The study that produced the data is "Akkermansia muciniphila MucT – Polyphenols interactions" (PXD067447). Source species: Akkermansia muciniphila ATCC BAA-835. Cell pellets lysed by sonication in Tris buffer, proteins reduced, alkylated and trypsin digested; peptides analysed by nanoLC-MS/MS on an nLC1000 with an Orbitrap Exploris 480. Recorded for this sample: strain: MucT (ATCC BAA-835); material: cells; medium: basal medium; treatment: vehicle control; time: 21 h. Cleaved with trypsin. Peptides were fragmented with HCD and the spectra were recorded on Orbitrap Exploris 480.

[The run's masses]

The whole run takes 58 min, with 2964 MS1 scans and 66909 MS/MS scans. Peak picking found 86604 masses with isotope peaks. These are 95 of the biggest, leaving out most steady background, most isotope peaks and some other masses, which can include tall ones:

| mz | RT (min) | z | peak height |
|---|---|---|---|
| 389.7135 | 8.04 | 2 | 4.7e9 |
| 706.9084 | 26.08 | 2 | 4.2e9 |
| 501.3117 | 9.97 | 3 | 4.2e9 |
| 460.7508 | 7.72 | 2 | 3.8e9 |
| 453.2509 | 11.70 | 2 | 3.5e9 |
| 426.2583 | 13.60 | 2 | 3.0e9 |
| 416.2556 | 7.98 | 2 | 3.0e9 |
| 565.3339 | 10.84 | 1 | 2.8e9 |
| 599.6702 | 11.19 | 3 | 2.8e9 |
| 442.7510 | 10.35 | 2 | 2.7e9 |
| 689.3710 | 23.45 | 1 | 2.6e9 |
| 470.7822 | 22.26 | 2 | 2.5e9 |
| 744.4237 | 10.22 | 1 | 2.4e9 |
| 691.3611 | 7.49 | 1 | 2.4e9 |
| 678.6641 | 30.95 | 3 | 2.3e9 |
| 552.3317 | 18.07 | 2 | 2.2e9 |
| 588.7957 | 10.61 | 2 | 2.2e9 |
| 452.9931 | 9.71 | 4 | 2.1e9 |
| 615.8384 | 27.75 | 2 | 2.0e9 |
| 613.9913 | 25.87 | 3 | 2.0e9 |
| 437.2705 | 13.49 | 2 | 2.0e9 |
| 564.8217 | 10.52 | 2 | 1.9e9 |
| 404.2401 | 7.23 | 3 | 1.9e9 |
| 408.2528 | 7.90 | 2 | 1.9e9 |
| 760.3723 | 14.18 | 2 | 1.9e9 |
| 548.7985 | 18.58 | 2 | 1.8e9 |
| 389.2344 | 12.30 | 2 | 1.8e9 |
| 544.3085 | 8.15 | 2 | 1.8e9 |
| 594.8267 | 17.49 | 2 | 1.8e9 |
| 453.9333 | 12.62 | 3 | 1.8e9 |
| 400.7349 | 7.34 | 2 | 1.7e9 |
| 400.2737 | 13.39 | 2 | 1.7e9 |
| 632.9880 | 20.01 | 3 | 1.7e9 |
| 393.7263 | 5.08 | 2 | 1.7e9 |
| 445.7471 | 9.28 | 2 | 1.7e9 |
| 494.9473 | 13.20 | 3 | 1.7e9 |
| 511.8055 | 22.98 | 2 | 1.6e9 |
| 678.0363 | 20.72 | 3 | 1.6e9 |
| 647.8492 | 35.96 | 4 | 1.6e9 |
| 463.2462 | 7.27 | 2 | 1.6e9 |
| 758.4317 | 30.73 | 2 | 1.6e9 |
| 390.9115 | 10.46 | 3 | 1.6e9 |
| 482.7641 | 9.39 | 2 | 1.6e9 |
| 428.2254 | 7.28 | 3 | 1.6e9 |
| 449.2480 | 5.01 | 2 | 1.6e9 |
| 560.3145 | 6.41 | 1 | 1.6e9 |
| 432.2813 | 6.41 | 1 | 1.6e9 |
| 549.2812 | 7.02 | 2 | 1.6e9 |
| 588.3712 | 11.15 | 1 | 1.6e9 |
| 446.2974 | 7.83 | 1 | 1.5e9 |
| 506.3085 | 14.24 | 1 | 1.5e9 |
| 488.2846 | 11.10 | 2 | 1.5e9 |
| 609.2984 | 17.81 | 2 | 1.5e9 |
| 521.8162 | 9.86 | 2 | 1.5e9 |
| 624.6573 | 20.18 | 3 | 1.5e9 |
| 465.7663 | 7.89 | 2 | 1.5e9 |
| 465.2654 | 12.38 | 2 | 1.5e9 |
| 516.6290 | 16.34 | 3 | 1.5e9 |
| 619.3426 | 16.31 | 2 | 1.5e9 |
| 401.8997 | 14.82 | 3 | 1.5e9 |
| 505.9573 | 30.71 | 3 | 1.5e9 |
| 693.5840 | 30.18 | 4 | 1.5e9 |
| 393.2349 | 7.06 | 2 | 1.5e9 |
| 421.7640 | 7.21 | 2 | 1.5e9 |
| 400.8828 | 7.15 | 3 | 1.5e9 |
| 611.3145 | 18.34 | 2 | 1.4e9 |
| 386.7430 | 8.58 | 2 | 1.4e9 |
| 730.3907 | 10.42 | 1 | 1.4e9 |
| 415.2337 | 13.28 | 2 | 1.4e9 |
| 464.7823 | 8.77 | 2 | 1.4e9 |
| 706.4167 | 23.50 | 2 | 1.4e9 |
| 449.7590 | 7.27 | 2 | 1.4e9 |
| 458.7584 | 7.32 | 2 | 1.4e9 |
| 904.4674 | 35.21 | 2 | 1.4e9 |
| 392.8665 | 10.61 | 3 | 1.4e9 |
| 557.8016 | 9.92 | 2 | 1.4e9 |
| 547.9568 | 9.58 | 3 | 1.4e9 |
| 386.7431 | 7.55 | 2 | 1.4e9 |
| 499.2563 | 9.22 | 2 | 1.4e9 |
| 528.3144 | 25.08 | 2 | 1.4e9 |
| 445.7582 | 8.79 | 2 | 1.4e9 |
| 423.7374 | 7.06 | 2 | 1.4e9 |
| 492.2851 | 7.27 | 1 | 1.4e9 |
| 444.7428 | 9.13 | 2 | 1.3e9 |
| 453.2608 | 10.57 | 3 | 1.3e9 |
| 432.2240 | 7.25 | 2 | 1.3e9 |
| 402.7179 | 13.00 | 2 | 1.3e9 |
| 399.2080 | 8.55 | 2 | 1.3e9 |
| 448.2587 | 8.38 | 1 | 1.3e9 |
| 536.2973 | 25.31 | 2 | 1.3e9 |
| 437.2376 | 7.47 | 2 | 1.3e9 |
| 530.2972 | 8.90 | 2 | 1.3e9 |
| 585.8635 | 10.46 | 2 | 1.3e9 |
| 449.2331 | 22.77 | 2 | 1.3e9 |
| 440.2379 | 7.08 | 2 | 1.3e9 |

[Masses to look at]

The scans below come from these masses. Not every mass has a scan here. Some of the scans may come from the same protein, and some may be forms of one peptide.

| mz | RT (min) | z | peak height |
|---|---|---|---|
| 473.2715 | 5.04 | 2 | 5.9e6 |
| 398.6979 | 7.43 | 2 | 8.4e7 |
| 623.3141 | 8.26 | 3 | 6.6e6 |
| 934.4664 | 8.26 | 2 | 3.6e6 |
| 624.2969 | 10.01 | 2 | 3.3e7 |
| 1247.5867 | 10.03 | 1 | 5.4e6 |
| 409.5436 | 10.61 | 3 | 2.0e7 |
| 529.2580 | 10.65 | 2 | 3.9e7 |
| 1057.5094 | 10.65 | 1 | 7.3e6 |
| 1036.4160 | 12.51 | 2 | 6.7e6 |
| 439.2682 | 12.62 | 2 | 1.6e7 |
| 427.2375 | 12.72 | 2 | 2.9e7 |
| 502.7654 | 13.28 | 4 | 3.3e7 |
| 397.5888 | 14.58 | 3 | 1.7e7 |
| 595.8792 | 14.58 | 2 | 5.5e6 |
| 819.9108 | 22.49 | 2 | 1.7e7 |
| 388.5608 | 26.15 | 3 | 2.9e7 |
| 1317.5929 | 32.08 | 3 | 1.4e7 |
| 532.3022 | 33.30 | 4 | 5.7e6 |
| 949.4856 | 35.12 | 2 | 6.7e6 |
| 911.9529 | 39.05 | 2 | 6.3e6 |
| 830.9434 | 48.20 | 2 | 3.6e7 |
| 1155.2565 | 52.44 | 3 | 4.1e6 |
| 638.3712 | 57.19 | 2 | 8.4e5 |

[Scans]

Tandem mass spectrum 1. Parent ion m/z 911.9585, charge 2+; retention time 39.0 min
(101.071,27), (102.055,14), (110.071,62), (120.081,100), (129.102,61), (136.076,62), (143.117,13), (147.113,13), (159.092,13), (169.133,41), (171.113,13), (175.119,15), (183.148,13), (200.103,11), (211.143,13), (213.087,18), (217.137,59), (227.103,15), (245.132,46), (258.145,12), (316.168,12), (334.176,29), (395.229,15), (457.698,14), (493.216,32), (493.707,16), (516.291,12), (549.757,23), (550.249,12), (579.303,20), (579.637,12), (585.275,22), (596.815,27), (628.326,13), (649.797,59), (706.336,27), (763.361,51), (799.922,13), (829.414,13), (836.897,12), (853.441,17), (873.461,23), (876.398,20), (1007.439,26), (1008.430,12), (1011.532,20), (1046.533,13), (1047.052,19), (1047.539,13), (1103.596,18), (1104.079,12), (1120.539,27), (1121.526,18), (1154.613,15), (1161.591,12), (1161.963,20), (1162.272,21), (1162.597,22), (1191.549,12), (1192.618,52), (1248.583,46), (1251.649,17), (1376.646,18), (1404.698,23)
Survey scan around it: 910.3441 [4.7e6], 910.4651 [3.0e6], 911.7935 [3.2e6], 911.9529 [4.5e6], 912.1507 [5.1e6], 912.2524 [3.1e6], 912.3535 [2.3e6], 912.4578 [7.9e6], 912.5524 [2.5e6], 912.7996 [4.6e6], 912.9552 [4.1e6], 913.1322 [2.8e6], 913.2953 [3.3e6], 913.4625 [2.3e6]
What each peak is: 175.119 [y1 +R], 516.291 [y4 +NLN], 876.398 [y7 +NMD], 1007.439 [y8 +M], 1248.583 [y11 +GAL], 1376.646 [y12 +Q], 171.113 [b2 +GI], 334.176 [b3 +Y], 316.168 [b3-H2O], 143.117 [a2], 101.071 [imm(Q)], 136.076 [imm(Y)]
Putative IDs:
1. GIYLQGALMNMDNLNR (90%)
From: histidine kinase (Amuc_1727, B2UMI9)

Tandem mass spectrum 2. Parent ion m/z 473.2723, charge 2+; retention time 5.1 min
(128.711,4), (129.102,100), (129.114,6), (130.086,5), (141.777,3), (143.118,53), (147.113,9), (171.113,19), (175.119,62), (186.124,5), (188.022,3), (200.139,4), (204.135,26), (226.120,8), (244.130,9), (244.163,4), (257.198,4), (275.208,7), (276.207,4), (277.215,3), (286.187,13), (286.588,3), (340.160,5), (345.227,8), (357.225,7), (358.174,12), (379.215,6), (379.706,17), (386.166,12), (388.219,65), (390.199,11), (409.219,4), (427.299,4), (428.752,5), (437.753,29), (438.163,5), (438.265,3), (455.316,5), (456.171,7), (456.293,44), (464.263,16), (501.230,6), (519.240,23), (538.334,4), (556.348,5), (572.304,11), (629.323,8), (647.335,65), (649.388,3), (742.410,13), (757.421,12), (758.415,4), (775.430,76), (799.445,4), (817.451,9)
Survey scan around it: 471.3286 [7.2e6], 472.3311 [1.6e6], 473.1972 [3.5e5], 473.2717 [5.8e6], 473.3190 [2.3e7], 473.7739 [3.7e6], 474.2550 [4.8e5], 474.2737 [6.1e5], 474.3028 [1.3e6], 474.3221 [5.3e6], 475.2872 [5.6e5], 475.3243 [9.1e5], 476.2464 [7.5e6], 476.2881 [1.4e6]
What each peak is: 147.113 [y1 +K], 204.135 [y2 +G], 390.199 [y4 +GE], 519.240 [y5 +E], 647.335 [y6 +K], 775.430 [y7 +K], 388.219 [y7²⁺], 437.753 [y8²⁺ +V], 171.113 [b2 +AV], 427.299 [b4 +KK], 556.348 [b5 +E], 742.410 [b7 +GE], 129.102 [y1-H2O], 130.086 [y1-NH3], 186.124 [y2-H2O], 501.230 [y5-H2O], 629.323 [y6-H2O], 757.421 [y7-H2O], 379.215 [y7-H2O²⁺], 379.706 [y7-NH3²⁺], 428.752 [y8-H2O²⁺], 538.334 [b5-H2O], 143.118 [a2], 464.263 [prec-H2O²⁺], 257.198 [int KK]
Putative IDs:
1. AVKKEGEGK (99%)
From: Metal dependent phosphohydrolase (Amuc_0264, B2UMF8)

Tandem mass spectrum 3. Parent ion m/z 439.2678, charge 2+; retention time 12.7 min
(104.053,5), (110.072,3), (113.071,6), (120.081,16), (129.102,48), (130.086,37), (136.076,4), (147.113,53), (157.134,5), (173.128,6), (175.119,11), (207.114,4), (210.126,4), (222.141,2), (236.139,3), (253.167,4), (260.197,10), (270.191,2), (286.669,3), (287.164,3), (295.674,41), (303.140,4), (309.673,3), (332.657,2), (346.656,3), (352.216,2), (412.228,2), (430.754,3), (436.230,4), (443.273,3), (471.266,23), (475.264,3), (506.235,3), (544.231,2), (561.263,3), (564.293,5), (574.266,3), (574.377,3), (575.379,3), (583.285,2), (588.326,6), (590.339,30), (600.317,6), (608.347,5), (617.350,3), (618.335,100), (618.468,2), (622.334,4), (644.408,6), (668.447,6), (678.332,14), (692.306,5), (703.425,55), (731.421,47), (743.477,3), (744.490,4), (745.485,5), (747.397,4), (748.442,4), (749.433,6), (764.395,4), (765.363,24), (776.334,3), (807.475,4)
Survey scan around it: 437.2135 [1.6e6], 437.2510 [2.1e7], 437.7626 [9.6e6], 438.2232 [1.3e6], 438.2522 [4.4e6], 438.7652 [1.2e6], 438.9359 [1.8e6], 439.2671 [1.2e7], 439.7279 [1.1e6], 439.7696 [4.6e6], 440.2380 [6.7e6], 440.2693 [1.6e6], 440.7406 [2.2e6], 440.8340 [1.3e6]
What each peak is: 147.113 [y1 +K], 260.197 [y2 +I], 608.347 [y5 +NSF], 270.191 [b2 +IR], 471.266 [b4 +NS], 236.139 [b4²⁺], 618.335 [b5 +F], 309.673 [b5²⁺], 731.421 [b6 +I], 129.102 [y1-H2O], 130.086 [y1-NH3], 295.674 [y5-H2O²⁺], 253.167 [b2-NH3], 600.317 [b5-H2O], 443.273 [a4], 590.339 [a5], 703.425 [a6], 430.754 [prec-NH3²⁺], 120.081 [imm(F)]
Putative IDs:
1. IRNSFIK (75%)
2. something unlisted (25%)
From: Metal dependent phosphohydrolase (Amuc_0264, B2UMF8), if the peptide is right

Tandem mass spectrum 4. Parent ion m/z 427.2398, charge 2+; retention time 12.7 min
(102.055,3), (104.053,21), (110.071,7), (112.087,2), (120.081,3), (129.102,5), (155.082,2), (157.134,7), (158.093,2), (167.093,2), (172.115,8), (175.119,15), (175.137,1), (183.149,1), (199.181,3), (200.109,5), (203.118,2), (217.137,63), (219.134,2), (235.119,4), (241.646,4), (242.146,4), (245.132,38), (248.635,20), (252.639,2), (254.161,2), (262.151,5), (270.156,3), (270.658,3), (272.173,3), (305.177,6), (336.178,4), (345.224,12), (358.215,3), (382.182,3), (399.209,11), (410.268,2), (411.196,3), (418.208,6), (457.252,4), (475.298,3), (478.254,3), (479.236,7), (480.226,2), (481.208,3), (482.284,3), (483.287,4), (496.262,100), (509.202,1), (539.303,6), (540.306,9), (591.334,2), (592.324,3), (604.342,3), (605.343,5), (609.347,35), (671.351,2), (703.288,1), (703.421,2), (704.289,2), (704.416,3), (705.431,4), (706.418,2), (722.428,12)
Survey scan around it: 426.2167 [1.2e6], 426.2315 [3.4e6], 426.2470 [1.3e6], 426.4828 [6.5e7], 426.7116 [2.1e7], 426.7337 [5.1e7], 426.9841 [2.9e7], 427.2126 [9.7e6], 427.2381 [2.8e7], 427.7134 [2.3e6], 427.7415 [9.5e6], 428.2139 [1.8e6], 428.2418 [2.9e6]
What each peak is: 175.119 [y1 +R], 262.151 [y2 +S], 399.209 [y3 +H], 496.262 [y4 +P], 248.635 [y4²⁺], 609.347 [y5 +L], 305.177 [y5²⁺], 722.428 [y6 +L], 245.132 [b2 +ML], 358.215 [b3 +L], 592.324 [b5 +PH], 158.093 [y1-NH3], 382.182 [y3-NH3], 478.254 [y4-H2O], 479.236 [y4-NH3], 591.334 [y5-H2O], 704.416 [y6-H2O], 217.137 [a2], 235.119 [int PH], 104.053 [imm(M)], 110.071 [imm(H)], 112.087 [imm(R-NH3)]
Putative IDs:
1. MLLPHSR (99%)
From: histidine kinase (Amuc_1727, B2UMI9)

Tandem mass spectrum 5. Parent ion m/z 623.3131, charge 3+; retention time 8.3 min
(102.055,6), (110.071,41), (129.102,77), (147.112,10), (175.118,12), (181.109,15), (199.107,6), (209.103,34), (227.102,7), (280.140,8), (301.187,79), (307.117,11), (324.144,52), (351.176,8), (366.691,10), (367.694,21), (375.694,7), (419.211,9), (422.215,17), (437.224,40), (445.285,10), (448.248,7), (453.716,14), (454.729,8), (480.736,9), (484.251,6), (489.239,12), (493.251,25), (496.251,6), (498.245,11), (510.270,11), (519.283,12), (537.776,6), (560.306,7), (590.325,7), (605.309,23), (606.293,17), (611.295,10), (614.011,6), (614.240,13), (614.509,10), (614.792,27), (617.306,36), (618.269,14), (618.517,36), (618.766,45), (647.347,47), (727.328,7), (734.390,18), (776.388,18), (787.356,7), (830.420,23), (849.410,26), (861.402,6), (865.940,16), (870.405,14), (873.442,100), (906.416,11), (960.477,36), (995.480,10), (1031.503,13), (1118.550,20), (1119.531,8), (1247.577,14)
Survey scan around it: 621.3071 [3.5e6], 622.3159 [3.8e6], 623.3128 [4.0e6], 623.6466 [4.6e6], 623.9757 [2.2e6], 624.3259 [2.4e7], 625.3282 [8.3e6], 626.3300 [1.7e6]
What each peak is: 175.118 [y1 +R], 448.248 [y4 +SVS], 519.283 [y5 +A], 590.325 [y6 +A], 647.347 [y7 +G], 776.388 [y8 +E], 873.442 [y9 +P], 437.224 [y9²⁺], 960.477 [y10 +S], 480.736 [y10²⁺], 1031.503 [y11 +A], 1118.550 [y12 +S], 1247.577 [y13 +E], 830.420 [y18²⁺], 865.940 [y19²⁺ +A], 209.103 [b2 +HA], 280.140 [b3 +A], 351.176 [b4 +A], 422.215 [b5 +A], 493.251 [b6 +A], 375.694 [b8²⁺ +KE], 419.211 [b9²⁺ +S], 454.729 [b10²⁺ +A], 995.480 [b11 +S], 498.245 [b11²⁺], 611.295 [b13²⁺ +PE], 366.691 [b8-H2O²⁺], 489.239 [b11-H2O²⁺], 537.776 [b12-H2O²⁺], 181.109 [a2], 617.306 [prec-H2O³⁺], 199.107 [int PE-CO], 227.102 [int PE], 102.055 [imm(E)], 110.071 [imm(H)]
Putative IDs:
1. HAAAAAKESASPEGAASVSR (99%)
From: Metal dependent phosphohydrolase (Amuc_0264, B2UMF8)

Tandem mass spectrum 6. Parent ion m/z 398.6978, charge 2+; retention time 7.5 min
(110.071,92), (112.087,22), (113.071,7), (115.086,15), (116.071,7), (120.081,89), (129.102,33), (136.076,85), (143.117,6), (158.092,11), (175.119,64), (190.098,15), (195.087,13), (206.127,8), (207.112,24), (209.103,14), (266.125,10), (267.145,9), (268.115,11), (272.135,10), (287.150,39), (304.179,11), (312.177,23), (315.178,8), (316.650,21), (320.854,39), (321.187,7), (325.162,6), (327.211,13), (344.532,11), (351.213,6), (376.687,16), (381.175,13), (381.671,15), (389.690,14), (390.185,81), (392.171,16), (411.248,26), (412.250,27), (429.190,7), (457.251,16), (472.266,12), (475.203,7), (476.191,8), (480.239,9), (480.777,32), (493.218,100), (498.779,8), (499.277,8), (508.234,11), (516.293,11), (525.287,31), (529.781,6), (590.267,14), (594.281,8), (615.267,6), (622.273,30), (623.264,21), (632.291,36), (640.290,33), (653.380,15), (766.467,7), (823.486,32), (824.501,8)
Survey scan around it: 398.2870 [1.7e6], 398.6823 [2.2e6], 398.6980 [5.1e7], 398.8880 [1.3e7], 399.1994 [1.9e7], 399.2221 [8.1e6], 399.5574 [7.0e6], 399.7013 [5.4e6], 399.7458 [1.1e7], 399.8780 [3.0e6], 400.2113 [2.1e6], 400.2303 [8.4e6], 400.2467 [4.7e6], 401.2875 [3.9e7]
What each peak is: no assignments
Putative IDs: not identified
A peptide near this m/z would explain some peaks: YAHGLKNVHR (3+, m/z 398.89): 175.119 [y1], 312.177 [y2], 411.248 [y3], 429.190 [b4], 525.287 [y4], 653.380 [y5], 766.467 [y6], 823.486 [y7]

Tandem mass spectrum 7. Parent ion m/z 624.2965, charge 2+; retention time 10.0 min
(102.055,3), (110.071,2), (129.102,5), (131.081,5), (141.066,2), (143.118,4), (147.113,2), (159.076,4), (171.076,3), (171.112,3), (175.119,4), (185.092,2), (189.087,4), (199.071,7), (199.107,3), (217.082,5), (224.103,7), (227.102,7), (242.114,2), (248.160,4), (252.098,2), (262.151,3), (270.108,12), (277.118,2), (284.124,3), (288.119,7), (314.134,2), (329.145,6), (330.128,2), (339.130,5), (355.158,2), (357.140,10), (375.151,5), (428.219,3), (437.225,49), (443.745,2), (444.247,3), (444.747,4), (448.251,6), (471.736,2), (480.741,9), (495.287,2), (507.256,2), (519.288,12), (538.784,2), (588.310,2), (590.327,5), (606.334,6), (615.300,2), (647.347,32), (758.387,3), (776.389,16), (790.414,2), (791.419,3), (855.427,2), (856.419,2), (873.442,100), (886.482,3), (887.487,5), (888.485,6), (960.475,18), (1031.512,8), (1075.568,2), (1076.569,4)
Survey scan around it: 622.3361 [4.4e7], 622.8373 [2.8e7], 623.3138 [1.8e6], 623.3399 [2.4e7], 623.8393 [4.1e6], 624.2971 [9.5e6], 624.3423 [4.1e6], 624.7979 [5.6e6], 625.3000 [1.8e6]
Relative to scan 5, this peptide measures about 620.34 Da lighter. The peaks in common include scan 5's y6, y7, y8, y9, y9²⁺, y10, y10²⁺ and y11. Moved by the same mass: that scan's b11 to 375.151 (b4 here).
What each peak is: 175.119 [y1 +R], 262.151 [y2 +S], 448.251 [y4 +SV], 519.288 [y5 +A], 590.327 [y6 +A], 647.347 [y7 +G], 776.389 [y8 +E], 873.442 [y9 +P], 437.225 [y9²⁺], 960.475 [y10 +S], 480.741 [y10²⁺], 1031.512 [y11 +A], 217.082 [b2 +ES], 288.119 [b3 +A], 375.151 [b4 +S], 855.427 [y9-H2O], 856.419 [y9-NH3], 428.219 [y9-H2O²⁺], 471.736 [y10-H2O²⁺], 507.256 [y11-H2O²⁺], 199.071 [b2-H2O], 270.108 [b3-H2O], 357.140 [b4-H2O], 102.055 [a1], 189.087 [a2], 131.081 [int SA-CO], 141.066 [int SA-H2O], 159.076 [int SA], 185.092 [int SP], 199.107 [int PE-CO], 227.102 [int PE], 284.124 [int PEG], 314.134 [int SPE], 329.145 [int EGAA], 355.158 [int PEGA]
Putative IDs:
1. ESASPEGAASVSR (99%)
From: Metal dependent phosphohydrolase (Amuc_0264, B2UMF8)

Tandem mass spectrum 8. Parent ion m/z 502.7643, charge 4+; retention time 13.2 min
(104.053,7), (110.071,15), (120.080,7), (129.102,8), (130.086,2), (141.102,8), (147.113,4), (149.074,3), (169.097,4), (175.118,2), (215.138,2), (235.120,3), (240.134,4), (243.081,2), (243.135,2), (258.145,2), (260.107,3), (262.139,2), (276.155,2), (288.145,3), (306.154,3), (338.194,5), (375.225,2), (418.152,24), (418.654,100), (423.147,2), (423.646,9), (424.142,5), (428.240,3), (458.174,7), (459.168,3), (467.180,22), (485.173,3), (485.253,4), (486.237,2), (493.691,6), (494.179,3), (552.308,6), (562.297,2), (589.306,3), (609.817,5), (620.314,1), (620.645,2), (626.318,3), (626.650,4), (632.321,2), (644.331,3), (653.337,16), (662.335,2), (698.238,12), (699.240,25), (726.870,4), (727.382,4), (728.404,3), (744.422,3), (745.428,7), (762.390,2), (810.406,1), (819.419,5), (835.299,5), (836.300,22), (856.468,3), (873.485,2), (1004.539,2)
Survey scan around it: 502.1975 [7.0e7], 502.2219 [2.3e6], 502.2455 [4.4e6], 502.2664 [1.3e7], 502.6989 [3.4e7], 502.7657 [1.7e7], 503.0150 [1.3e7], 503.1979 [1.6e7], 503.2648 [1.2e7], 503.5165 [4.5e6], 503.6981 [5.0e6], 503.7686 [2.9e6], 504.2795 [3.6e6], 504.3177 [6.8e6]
What each peak is: 147.113 [y1 +K], 276.155 [y2 +E], 662.335 [y5 +EKE], 1004.539 [y8 +SVR], 552.308 [y9²⁺ +V], 609.817 [y10²⁺ +D], 653.337 [y11²⁺ +S], 726.870 [y12²⁺ +F], 762.390 [y13²⁺ +A], 819.419 [y14²⁺ +N], 589.306 [y15³⁺ +K], 632.321 [y16³⁺ +E], 243.135 [b2 +IE], 129.102 [y1-H2O], 130.086 [y1-NH3], 258.145 [y2-H2O], 644.331 [y5-H2O], 810.406 [y14-H2O²⁺], 215.138 [a2], 120.080 [imm(F)]
Putative IDs:
1. IEKNAFSDVSVREKEEK (99%)
From: Metal dependent phosphohydrolase (Amuc_0264, B2UMF8)

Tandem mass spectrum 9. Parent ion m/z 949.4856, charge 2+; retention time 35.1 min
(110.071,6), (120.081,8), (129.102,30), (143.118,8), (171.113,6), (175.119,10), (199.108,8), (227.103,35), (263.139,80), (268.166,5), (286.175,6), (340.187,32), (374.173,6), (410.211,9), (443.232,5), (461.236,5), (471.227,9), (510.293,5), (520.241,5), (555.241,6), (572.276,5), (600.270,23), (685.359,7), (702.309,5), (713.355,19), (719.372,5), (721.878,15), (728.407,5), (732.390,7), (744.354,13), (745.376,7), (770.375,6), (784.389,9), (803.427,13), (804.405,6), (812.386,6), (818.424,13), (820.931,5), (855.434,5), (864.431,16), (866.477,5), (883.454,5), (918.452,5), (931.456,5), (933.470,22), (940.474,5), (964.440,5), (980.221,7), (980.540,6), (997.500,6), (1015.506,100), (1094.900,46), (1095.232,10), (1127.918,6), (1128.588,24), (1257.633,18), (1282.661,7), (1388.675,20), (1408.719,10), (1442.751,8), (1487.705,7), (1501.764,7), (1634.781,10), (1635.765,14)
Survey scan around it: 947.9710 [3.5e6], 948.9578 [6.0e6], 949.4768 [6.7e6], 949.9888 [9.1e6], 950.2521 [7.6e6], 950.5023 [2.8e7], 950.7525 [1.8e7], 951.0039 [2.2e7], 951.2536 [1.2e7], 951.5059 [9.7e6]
What each peak is: 461.236 [y4], 732.390 [y7 +GTL], 803.427 [y8 +A], 918.452 [y9 +D], 1015.506 [y10 +P], 1128.588 [y11 +L], 1257.633 [y12 +E], 1388.675 [y13 +M], 1501.764 [y14 +I], 864.431 [y16²⁺ +PE], 171.113 [b2 +AV], 268.166 [b3 +P], 510.293 [b5 +EI], 770.375 [b7 +ME], 883.454 [b8 +L], 129.102 [y1-H2O], 997.500 [y10-H2O], 143.118 [a2], 940.474 [prec-H2O²⁺], 340.187 [int PEI], 374.173 [int EIM], 471.227 [int PEIM], 600.270 [int PEIME], 713.355 [int PEIMEL]
Putative IDs:
1. AVPEIMELPDAGTLQEGK (99%)
From: Metal dependent phosphohydrolase (Amuc_0264, B2UMF8)

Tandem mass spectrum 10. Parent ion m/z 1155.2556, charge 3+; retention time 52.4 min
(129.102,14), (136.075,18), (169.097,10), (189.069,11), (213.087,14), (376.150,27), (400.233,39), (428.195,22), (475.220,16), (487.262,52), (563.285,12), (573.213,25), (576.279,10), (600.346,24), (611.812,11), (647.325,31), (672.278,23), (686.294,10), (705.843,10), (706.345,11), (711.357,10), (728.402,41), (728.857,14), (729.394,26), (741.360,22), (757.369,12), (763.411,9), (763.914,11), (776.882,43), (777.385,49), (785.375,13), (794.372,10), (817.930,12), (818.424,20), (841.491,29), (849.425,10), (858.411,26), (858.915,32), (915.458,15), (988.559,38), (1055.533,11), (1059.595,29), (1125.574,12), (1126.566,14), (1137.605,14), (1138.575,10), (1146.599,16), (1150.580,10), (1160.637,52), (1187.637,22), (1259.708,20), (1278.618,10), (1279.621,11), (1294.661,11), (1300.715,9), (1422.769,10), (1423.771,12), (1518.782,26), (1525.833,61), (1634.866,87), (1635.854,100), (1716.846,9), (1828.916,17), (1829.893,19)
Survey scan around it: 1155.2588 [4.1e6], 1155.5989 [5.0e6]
What each peak is: 400.233 [y4], 487.262 [y5 +S], 600.346 [y6 +I], 728.402 [y7 +Q], 841.491 [y8 +I], 988.559 [y9 +F], 1059.595 [y10 +A], 1160.637 [y11 +T], 1259.708 [y12 +V], 1422.769 [y13 +Y], 1634.866 [y15 +PD], 817.930 [y15²⁺], 189.069 [b2 +MG], 428.195 [b5 +APA], 705.843 [b15²⁺], 741.360 [b16²⁺ +A], 776.882 [b17²⁺ +A], 858.411 [b18²⁺ +Y], 1828.916 [b19 +L], 169.097 [int AP], 213.087 [int PD], 376.150 [int PDY], 475.220 [int PDYV], 136.075 [imm(Y)], 706.345 [b15²⁺ isotope], 777.385 [b17²⁺ isotope], 818.424 [y15²⁺ isotope], 858.915 [b18²⁺ isotope], 1423.771 [y13 isotope]
Putative IDs:
1. MGAPAPGEATRGSNLAAYLPDYVTAFIQISPAGR with an M+1 precursor (99%)
From: histidine kinase (Amuc_1727, B2UMI9)

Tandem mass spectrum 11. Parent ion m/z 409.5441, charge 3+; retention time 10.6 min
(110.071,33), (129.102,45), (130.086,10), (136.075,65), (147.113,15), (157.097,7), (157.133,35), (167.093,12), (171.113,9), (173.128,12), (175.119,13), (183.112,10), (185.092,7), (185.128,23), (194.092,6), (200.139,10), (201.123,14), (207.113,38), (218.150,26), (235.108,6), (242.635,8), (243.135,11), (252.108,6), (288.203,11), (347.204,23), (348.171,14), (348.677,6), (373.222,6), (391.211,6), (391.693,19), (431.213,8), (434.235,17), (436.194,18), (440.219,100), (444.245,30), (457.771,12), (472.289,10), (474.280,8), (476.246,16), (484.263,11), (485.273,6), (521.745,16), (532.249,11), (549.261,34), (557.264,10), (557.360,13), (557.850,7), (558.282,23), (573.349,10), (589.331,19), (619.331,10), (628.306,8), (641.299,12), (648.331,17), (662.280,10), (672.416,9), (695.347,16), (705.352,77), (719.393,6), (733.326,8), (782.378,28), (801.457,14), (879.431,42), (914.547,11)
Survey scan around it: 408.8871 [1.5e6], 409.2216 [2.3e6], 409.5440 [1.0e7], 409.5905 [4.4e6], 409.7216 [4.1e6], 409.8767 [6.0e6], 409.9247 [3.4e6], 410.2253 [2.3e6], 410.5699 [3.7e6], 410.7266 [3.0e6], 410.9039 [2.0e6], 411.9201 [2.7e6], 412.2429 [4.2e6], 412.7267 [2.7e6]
What each peak is: 147.113 [y1 +K], 218.150 [y2 +A], 444.245 [y4 +PE], 558.282 [y5 +N], 695.347 [y6 +H], 782.378 [y7 +S], 391.693 [y7²⁺], 879.431 [y8 +P], 440.219 [y8²⁺], 521.745 [y9²⁺ +Y], 348.171 [y9³⁺], 557.264 [y10²⁺ +A], 185.128 [b2 +IA], 129.102 [y1-H2O], 130.086 [y1-NH3], 200.139 [y2-H2O], 201.123 [y2-NH3], 431.213 [y8-H2O²⁺], 532.249 [b10-NH3²⁺], 157.133 [a2], 157.097 [int PS-CO], 185.092 [int PS], 207.113 [int AY-CO], 235.108 [int AY], 252.108 [int HN], 436.194 [int PSHN], 110.071 [imm(H)], 136.075 [imm(Y)]
Putative IDs:
1. IAYPSHNPEAK (99%)
From: Metal dependent phosphohydrolase (Amuc_0264, B2UMF8)
Probable second peptide in the scan: IGVDSATR (2+, m/z 409.72): 171.113 [b2], 175.119 [y1], 347.204 [y3], 434.235 [y4], 549.261 [y5], 648.331 [y6], 705.352 [y7]

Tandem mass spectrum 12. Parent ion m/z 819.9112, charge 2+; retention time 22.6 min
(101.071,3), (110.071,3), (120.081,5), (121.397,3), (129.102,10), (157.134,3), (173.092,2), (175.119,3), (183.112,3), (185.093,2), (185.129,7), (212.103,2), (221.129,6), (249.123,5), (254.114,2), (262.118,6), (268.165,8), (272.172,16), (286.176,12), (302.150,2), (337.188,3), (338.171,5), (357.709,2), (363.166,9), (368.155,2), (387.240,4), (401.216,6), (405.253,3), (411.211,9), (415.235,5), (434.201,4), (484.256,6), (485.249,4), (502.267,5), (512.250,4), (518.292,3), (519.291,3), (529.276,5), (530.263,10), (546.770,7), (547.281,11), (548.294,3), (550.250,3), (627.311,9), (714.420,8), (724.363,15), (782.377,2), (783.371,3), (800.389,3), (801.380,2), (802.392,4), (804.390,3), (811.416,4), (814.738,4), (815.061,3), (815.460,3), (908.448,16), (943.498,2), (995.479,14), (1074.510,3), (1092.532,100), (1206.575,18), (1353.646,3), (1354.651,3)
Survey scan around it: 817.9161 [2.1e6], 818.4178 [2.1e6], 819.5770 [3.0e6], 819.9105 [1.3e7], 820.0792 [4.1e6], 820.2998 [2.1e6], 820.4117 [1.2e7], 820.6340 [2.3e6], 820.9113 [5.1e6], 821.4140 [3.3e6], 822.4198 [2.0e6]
What each peak is: 175.119 [y1 +R], 272.172 [y2 +P], 401.216 [y3 +E], 627.311 [y5 +PE], 724.363 [y6 +P], 411.211 [y7²⁺ +P], 908.448 [y8 +S], 995.479 [y9 +S], 1092.532 [y10 +P], 546.770 [y10²⁺], 1206.575 [y11 +N], 1353.646 [y12 +F], 185.129 [b2 +LA], 286.176 [b3 +T], 512.250 [y4-H2O], 804.390 [y7-NH3], 268.165 [b3-H2O], 415.235 [b4-H2O], 529.276 [b5-H2O], 800.389 [b8-H2O], 801.380 [b8-NH3], 157.134 [a2], 173.092 [int AT], 185.093 [int PS], 212.103 [int NP], 221.129 [int TF-CO], 249.123 [int TF], 262.118 [int FN], 363.166 [int TFN], 434.201 [int ATFN], 550.250 [int PPPEE], 120.081 [imm(F)], 1354.651 [y12 isotope]
Putative IDs:
1. LATFNPSSPPPEEPR (99%)
From: histidine kinase (Amuc_1727, B2UMI9)

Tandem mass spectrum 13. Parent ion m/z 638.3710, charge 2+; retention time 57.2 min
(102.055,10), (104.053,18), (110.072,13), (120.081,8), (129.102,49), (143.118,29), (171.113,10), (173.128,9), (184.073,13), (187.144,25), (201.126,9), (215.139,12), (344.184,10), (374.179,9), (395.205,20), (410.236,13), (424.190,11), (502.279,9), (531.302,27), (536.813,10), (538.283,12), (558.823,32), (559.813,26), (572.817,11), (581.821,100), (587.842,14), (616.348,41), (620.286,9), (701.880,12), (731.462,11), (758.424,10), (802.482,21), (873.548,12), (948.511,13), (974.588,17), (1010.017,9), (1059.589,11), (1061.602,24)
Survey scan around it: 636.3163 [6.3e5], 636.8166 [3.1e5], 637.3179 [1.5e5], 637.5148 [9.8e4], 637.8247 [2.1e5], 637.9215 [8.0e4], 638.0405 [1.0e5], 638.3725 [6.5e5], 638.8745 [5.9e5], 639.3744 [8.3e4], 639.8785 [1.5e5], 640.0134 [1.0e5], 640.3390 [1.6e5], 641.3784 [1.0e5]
What each peak is: no assignments
Putative IDs: no confident match

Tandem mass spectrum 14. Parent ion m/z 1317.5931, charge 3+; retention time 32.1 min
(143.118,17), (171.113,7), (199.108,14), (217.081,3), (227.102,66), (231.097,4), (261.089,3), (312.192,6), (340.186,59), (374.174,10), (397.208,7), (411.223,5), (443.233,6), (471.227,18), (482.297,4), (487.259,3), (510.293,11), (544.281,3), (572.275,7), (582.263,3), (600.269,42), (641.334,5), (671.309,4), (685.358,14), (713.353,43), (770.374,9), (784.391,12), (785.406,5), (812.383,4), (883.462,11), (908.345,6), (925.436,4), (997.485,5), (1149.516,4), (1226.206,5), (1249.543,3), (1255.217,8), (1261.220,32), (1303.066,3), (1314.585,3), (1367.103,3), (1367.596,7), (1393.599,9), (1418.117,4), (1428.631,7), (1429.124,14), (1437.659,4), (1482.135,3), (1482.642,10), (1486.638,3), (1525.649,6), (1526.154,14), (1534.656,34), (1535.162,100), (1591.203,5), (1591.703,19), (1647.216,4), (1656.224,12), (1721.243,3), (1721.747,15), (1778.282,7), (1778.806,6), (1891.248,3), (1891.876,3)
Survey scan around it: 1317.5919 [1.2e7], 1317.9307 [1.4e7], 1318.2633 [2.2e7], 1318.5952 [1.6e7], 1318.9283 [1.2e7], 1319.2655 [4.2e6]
Compared with scan 9, this peptide measures about 2052.80 Da heavier. The peaks in common include scan 9's b2, b5, b7 and b8.
What each peak is: 908.345 [y8], 1428.631 [y27²⁺], 1534.656 [y29²⁺ +PD], 1591.203 [y30²⁺ +L], 1721.243 [y32²⁺ +ME], 171.113 [b2 +AV], 397.208 [b4 +PE], 510.293 [b5 +I], 641.334 [b6 +M], 770.374 [b7 +E], 883.462 [b8 +L], 217.081 [y2-H2O], 1525.649 [y29-H2O²⁺], 1526.154 [y29-NH3²⁺], 1647.216 [y31-NH3²⁺], 143.118 [a2], 482.297 [a5], 340.186 [int PEI], 374.174 [int EIM], 471.227 [int PEIM], 487.259 [int IMEL], 600.269 [int PEIME], 713.353 [int PEIMEL], 1429.124 [y27²⁺ isotope], 1535.162 [y29²⁺ isotope], 1591.703 [y30²⁺ isotope]
Putative IDs:
1. AVPEIMELPDAGTLQEGKSTETEMKNGADAEENETES (90%)
From: Metal dependent phosphohydrolase (Amuc_0264, B2UMF8)

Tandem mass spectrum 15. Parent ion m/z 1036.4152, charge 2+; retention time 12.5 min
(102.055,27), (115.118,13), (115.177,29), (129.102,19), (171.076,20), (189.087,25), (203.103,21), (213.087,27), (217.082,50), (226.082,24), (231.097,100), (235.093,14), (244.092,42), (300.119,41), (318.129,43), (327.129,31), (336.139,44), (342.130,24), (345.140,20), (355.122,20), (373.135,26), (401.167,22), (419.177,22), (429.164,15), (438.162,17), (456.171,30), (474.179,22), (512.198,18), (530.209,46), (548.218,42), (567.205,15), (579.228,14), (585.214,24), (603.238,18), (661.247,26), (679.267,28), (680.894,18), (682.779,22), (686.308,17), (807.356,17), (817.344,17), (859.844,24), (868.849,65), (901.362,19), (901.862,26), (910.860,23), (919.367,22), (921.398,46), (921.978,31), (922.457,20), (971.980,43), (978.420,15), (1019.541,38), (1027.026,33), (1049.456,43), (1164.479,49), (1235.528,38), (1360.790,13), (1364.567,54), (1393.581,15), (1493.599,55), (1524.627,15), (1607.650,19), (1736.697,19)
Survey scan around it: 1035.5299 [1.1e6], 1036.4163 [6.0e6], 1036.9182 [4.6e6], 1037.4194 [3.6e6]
What each peak is: 235.093 [y2 +ES], 336.139 [y3 +T], 579.228 [y5 +NE], 1393.581 [y13], 1524.627 [y14 +M], 189.087 [b2 +ST], 318.129 [b3 +E], 419.177 [b4 +T], 548.218 [b5 +E], 679.267 [b6 +M], 807.356 [b7 +K], 921.398 [b8 +N], 978.420 [b9 +G], 1049.456 [b10 +A], 1164.479 [b11 +D], 1235.528 [b12 +A], 1364.567 [b13 +E], 682.779 [b13²⁺], 1493.599 [b14 +E], 1607.650 [b15 +N], 1736.697 [b16 +E], 868.849 [b16²⁺], 919.367 [b17²⁺ +T], 217.082 [y2-H2O], 171.076 [b2-H2O], 300.119 [b3-H2O], 401.167 [b4-H2O], 530.209 [b5-H2O], 661.247 [b6-H2O], 859.844 [b16-H2O²⁺], 910.860 [b17-NH3²⁺], 203.103 [int TE-CO], 213.087 [int TE-H2O], 226.082 [int EN-H2O], 231.097 [int TE], 244.092 [int EN], 327.129 [int NET-H2O], 345.140 [int NET], 355.122 [int EEN-H2O], 373.135 [int EEN], 102.055 [imm(E)]
Putative IDs:
1. STETEMKNGADAEENETES (99%)
From: Metal dependent phosphohydrolase (Amuc_0264, B2UMF8)

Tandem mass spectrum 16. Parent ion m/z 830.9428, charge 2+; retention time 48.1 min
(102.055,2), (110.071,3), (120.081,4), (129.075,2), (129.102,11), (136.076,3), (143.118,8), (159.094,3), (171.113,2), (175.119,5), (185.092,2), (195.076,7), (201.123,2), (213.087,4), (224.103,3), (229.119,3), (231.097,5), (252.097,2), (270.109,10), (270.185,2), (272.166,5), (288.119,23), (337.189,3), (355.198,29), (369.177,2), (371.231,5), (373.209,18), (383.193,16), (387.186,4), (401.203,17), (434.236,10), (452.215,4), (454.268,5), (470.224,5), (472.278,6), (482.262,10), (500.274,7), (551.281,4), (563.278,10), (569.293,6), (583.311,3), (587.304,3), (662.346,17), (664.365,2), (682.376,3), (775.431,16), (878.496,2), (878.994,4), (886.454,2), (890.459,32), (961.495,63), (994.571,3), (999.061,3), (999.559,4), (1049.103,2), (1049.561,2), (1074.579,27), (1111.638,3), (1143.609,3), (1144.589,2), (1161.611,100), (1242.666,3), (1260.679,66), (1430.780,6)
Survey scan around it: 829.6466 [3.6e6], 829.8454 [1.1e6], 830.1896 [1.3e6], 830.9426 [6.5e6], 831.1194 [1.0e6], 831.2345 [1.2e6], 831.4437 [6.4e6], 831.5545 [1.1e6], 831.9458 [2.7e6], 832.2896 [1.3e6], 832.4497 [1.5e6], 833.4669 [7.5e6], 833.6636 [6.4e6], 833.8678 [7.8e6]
What each peak is: 175.119 [y1 +R], 434.236 [y4 +SAT], 563.278 [y5 +E], 662.346 [y6 +V], 775.431 [y7 +I], 890.459 [y8 +D], 961.495 [y9 +A], 1074.579 [y10 +L], 1161.611 [y11 +S], 1260.679 [y12 +V], 1430.780 [y14 +GI], 231.097 [b2 +ET], 288.119 [b3 +G], 401.203 [b4 +I], 500.274 [b5 +V], 587.304 [b6 +S], 886.454 [b9 +LAD], 1143.609 [y11-H2O], 1144.589 [y11-NH3], 1242.666 [y12-H2O], 213.087 [b2-H2O], 270.109 [b3-H2O], 383.193 [b4-H2O], 482.262 [b5-H2O], 569.293 [b6-H2O], 682.376 [b7-H2O], 102.055 [a1], 373.209 [a4], 472.278 [a5], 143.118 [int GI-CO], 171.113 [int GI], 201.123 [int SL], 229.119 [int DI], 371.231 [int TGIV], 387.186 [int SLAD]
Putative IDs:
1. ETGIVSLADIVESATR (99%)
From: Metal dependent phosphohydrolase (Amuc_0264, B2UMF8)

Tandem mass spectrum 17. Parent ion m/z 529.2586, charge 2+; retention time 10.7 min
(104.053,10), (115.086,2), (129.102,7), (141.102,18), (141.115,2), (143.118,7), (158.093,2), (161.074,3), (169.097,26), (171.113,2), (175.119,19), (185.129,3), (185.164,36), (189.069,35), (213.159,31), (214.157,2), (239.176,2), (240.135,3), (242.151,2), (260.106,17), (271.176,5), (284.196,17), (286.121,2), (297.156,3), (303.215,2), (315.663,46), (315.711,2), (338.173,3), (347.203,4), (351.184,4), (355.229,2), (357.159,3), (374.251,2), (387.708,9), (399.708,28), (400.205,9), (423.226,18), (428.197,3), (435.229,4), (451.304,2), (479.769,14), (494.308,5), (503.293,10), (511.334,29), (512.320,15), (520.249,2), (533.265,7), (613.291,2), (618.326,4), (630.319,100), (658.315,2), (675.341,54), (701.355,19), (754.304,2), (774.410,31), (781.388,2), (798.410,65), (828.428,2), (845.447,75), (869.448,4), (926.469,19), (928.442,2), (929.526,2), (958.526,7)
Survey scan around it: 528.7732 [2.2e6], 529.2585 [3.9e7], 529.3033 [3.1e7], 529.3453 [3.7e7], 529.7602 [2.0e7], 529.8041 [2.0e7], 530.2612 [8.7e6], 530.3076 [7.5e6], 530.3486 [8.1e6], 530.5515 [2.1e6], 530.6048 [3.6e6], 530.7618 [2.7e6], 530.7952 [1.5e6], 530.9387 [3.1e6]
What each peak is: 175.119 [y1 +R], 347.203 [y3 +AT], 533.265 [y5 +GE], 630.319 [y6 +P], 315.663 [y6²⁺], 701.355 [y7 +A], 351.184 [y7²⁺], 798.410 [y8 +P], 399.708 [y8²⁺], 869.448 [y9 +A], 435.229 [y9²⁺], 926.469 [y10 +G], 189.069 [b2 +MG], 260.106 [b3 +A], 357.159 [b4 +P], 428.197 [b5 +A], 158.093 [y1-NH3], 613.291 [y6-NH3], 781.388 [y8-NH3], 161.074 [a2], 520.249 [prec-H2O²⁺], 141.102 [int AP-CO], 169.097 [int AP], 240.135 [int APA], 297.156 [int GAPA], 104.053 [imm(M)]
Putative IDs:
1. MGAPAPGEATR (99%)
From: histidine kinase (Amuc_1727, B2UMI9)
Probable second peptide in the scan: VLAVGDEAKR (2+, m/z 529.30): 213.159 [b2], 284.196 [b3], 303.215 [y2], 374.251 [y3], 503.293 [y4], 675.341 [y6], 774.410 [y7], 845.447 [y8], 958.526 [y9]

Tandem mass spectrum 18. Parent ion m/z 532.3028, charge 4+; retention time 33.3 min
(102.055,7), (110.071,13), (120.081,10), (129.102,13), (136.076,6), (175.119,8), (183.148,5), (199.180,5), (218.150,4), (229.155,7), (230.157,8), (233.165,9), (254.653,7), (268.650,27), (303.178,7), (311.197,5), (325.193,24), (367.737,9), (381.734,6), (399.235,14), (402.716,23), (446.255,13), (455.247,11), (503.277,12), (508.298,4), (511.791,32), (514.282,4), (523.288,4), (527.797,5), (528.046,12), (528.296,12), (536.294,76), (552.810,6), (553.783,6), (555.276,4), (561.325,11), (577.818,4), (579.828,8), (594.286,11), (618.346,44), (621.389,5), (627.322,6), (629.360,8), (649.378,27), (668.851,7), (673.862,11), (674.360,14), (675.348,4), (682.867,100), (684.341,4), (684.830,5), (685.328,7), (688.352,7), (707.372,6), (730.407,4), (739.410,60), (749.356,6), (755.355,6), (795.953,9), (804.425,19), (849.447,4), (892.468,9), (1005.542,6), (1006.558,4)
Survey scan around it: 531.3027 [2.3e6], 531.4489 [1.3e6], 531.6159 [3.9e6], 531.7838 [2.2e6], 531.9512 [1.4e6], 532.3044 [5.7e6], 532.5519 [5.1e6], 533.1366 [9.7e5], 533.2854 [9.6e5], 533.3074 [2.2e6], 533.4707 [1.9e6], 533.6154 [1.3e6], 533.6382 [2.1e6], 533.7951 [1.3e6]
What each peak is: 175.119 [y1 +R], 303.178 [y2 +Q], 455.247 [y7²⁺], 511.791 [y8²⁺ +L], 561.325 [y9²⁺ +V], 618.346 [y10²⁺ +N], 682.867 [y11²⁺ +E], 739.410 [y12²⁺ +I], 795.953 [y13²⁺ +L], 399.235 [b3 +RLE], 536.294 [b4 +H], 268.650 [b4²⁺], 649.378 [b5 +L], 325.193 [b5²⁺], 381.734 [b6²⁺ +I], 446.255 [b7²⁺ +E], 1005.542 [b8 +N], 503.277 [b8²⁺], 552.810 [b9²⁺ +V], 892.468 [y7-NH3], 673.862 [y11-H2O²⁺], 674.360 [y11-NH3²⁺], 730.407 [y12-H2O²⁺], 508.298 [a4], 527.797 [prec-H2O⁴⁺], 528.046 [prec-NH3⁴⁺], 102.055 [imm(E)], 110.071 [imm(H)], 136.076 [imm(Y)], 528.296 [prec-NH3⁴⁺ isotope]
Putative IDs:
1. RLEHLIENVLSYSRLQR (99%)
From: histidine kinase (Amuc_1727, B2UMI9)

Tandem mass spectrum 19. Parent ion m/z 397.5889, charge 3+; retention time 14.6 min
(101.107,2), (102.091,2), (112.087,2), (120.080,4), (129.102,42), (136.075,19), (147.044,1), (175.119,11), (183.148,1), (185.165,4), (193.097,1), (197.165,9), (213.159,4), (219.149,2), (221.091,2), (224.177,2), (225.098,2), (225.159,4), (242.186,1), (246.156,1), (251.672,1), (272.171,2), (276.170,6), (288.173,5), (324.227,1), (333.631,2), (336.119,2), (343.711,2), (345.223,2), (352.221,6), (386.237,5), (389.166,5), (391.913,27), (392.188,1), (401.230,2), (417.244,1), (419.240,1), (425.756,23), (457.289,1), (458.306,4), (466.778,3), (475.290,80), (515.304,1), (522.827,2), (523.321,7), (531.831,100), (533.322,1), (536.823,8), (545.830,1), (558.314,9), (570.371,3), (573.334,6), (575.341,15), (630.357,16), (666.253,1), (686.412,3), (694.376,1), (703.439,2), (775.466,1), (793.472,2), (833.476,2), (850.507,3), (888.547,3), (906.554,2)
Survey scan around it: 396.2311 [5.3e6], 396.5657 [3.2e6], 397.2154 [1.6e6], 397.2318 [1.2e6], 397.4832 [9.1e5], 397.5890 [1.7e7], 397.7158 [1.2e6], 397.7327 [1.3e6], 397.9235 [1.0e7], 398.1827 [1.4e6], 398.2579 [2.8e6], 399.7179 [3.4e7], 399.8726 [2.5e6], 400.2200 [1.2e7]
What each peak is: 175.119 [y1 +R], 575.341 [y4 +PFR], 288.173 [y4²⁺], 703.439 [y5 +K], 352.221 [y5²⁺], 850.507 [y6 +F], 425.756 [y6²⁺], 475.290 [y7²⁺ +V], 531.831 [y8²⁺ +L], 242.186 [b2 +KL], 558.314 [y4-NH3], 686.412 [y5-NH3], 343.711 [y5-NH3²⁺], 833.476 [y6-NH3], 417.244 [y6-NH3²⁺], 466.778 [y7-NH3²⁺], 523.321 [y8-NH3²⁺], 224.177 [b2-H2O], 225.159 [b2-NH3], 324.227 [b3-NH3], 101.107 [a1], 391.913 [prec-NH3³⁺], 185.165 [int LV-CO], 213.159 [int LV], 276.170 [int FK], 401.230 [int PFR], 112.087 [imm(R-NH3)], 120.080 [imm(F)]
Putative IDs:
1. KLVFKPFRR (99%)
From: histidine kinase (Amuc_1727, B2UMI9)

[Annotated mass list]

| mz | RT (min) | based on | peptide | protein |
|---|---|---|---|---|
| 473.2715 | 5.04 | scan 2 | AVKKEGEGK | Metal dependent phosphohydrolase (B2UMF8) |
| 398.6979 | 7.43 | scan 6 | unknown | - |
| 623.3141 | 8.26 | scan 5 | HAAAAAKESASPEGAASVSR | Metal dependent phosphohydrolase (B2UMF8) |
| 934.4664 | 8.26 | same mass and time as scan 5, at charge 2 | HAAAAAKESASPEGAASVSR | Metal dependent phosphohydrolase (B2UMF8) |
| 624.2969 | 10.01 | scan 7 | ESASPEGAASVSR | Metal dependent phosphohydrolase (B2UMF8) |
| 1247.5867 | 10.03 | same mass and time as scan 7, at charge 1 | ESASPEGAASVSR | Metal dependent phosphohydrolase (B2UMF8) |
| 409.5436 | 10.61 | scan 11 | IAYPSHNPEAK | Metal dependent phosphohydrolase (B2UMF8) |
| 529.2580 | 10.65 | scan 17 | MGAPAPGEATR | histidine kinase (B2UMI9) |
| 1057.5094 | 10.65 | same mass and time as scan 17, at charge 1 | MGAPAPGEATR | histidine kinase (B2UMI9) |
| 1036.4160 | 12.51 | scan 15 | STETEMKNGADAEENETES | Metal dependent phosphohydrolase (B2UMF8) |
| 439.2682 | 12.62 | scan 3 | IRNSFIK (uncertain) | Metal dependent phosphohydrolase (B2UMF8), if the peptide is right |
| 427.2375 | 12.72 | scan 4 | MLLPHSR | histidine kinase (B2UMI9) |
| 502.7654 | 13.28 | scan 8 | IEKNAFSDVSVREKEEK | Metal dependent phosphohydrolase (B2UMF8) |
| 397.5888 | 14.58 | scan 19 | KLVFKPFRR | histidine kinase (B2UMI9) |
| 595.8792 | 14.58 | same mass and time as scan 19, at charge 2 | KLVFKPFRR | histidine kinase (B2UMI9) |
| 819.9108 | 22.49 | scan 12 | LATFNPSSPPPEEPR | histidine kinase (B2UMI9) |
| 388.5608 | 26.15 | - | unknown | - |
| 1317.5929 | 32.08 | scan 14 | AVPEIMELPDAGTLQEGKSTETEMKNGADAEENETES | Metal dependent phosphohydrolase (B2UMF8) |
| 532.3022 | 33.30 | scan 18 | RLEHLIENVLSYSRLQR | histidine kinase (B2UMI9) |
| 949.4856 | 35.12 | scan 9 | AVPEIMELPDAGTLQEGK | Metal dependent phosphohydrolase (B2UMF8) |
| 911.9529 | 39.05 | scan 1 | GIYLQGALMNMDNLNR | histidine kinase (B2UMI9) |
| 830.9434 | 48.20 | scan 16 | ETGIVSLADIVESATR | Metal dependent phosphohydrolase (B2UMF8) |
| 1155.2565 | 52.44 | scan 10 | MGAPAPGEATRGSNLAAYLPDYVTAFIQISPAGR with an M+1 precursor | histidine kinase (B2UMI9) |
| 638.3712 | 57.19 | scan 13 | unknown | - |

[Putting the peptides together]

- Scans 1, 4, 10, 12, 17, 18 and 19: 7 peptides of histidine kinase (Amuc_1727, B2UMI9). These scans cover residues 88-121, 213-228, 236-257, 368-384 and 488-496 of its 545 residues.
- Scans 2, 5, 7, 8, 9, 11, 14, 15 and 16: 9 peptides of Metal dependent phosphohydrolase (Amuc_0264, B2UMF8). These scans cover residues 8-27, 442-457 and 513-586 of its 586 residues. Scan 3 may belong here too.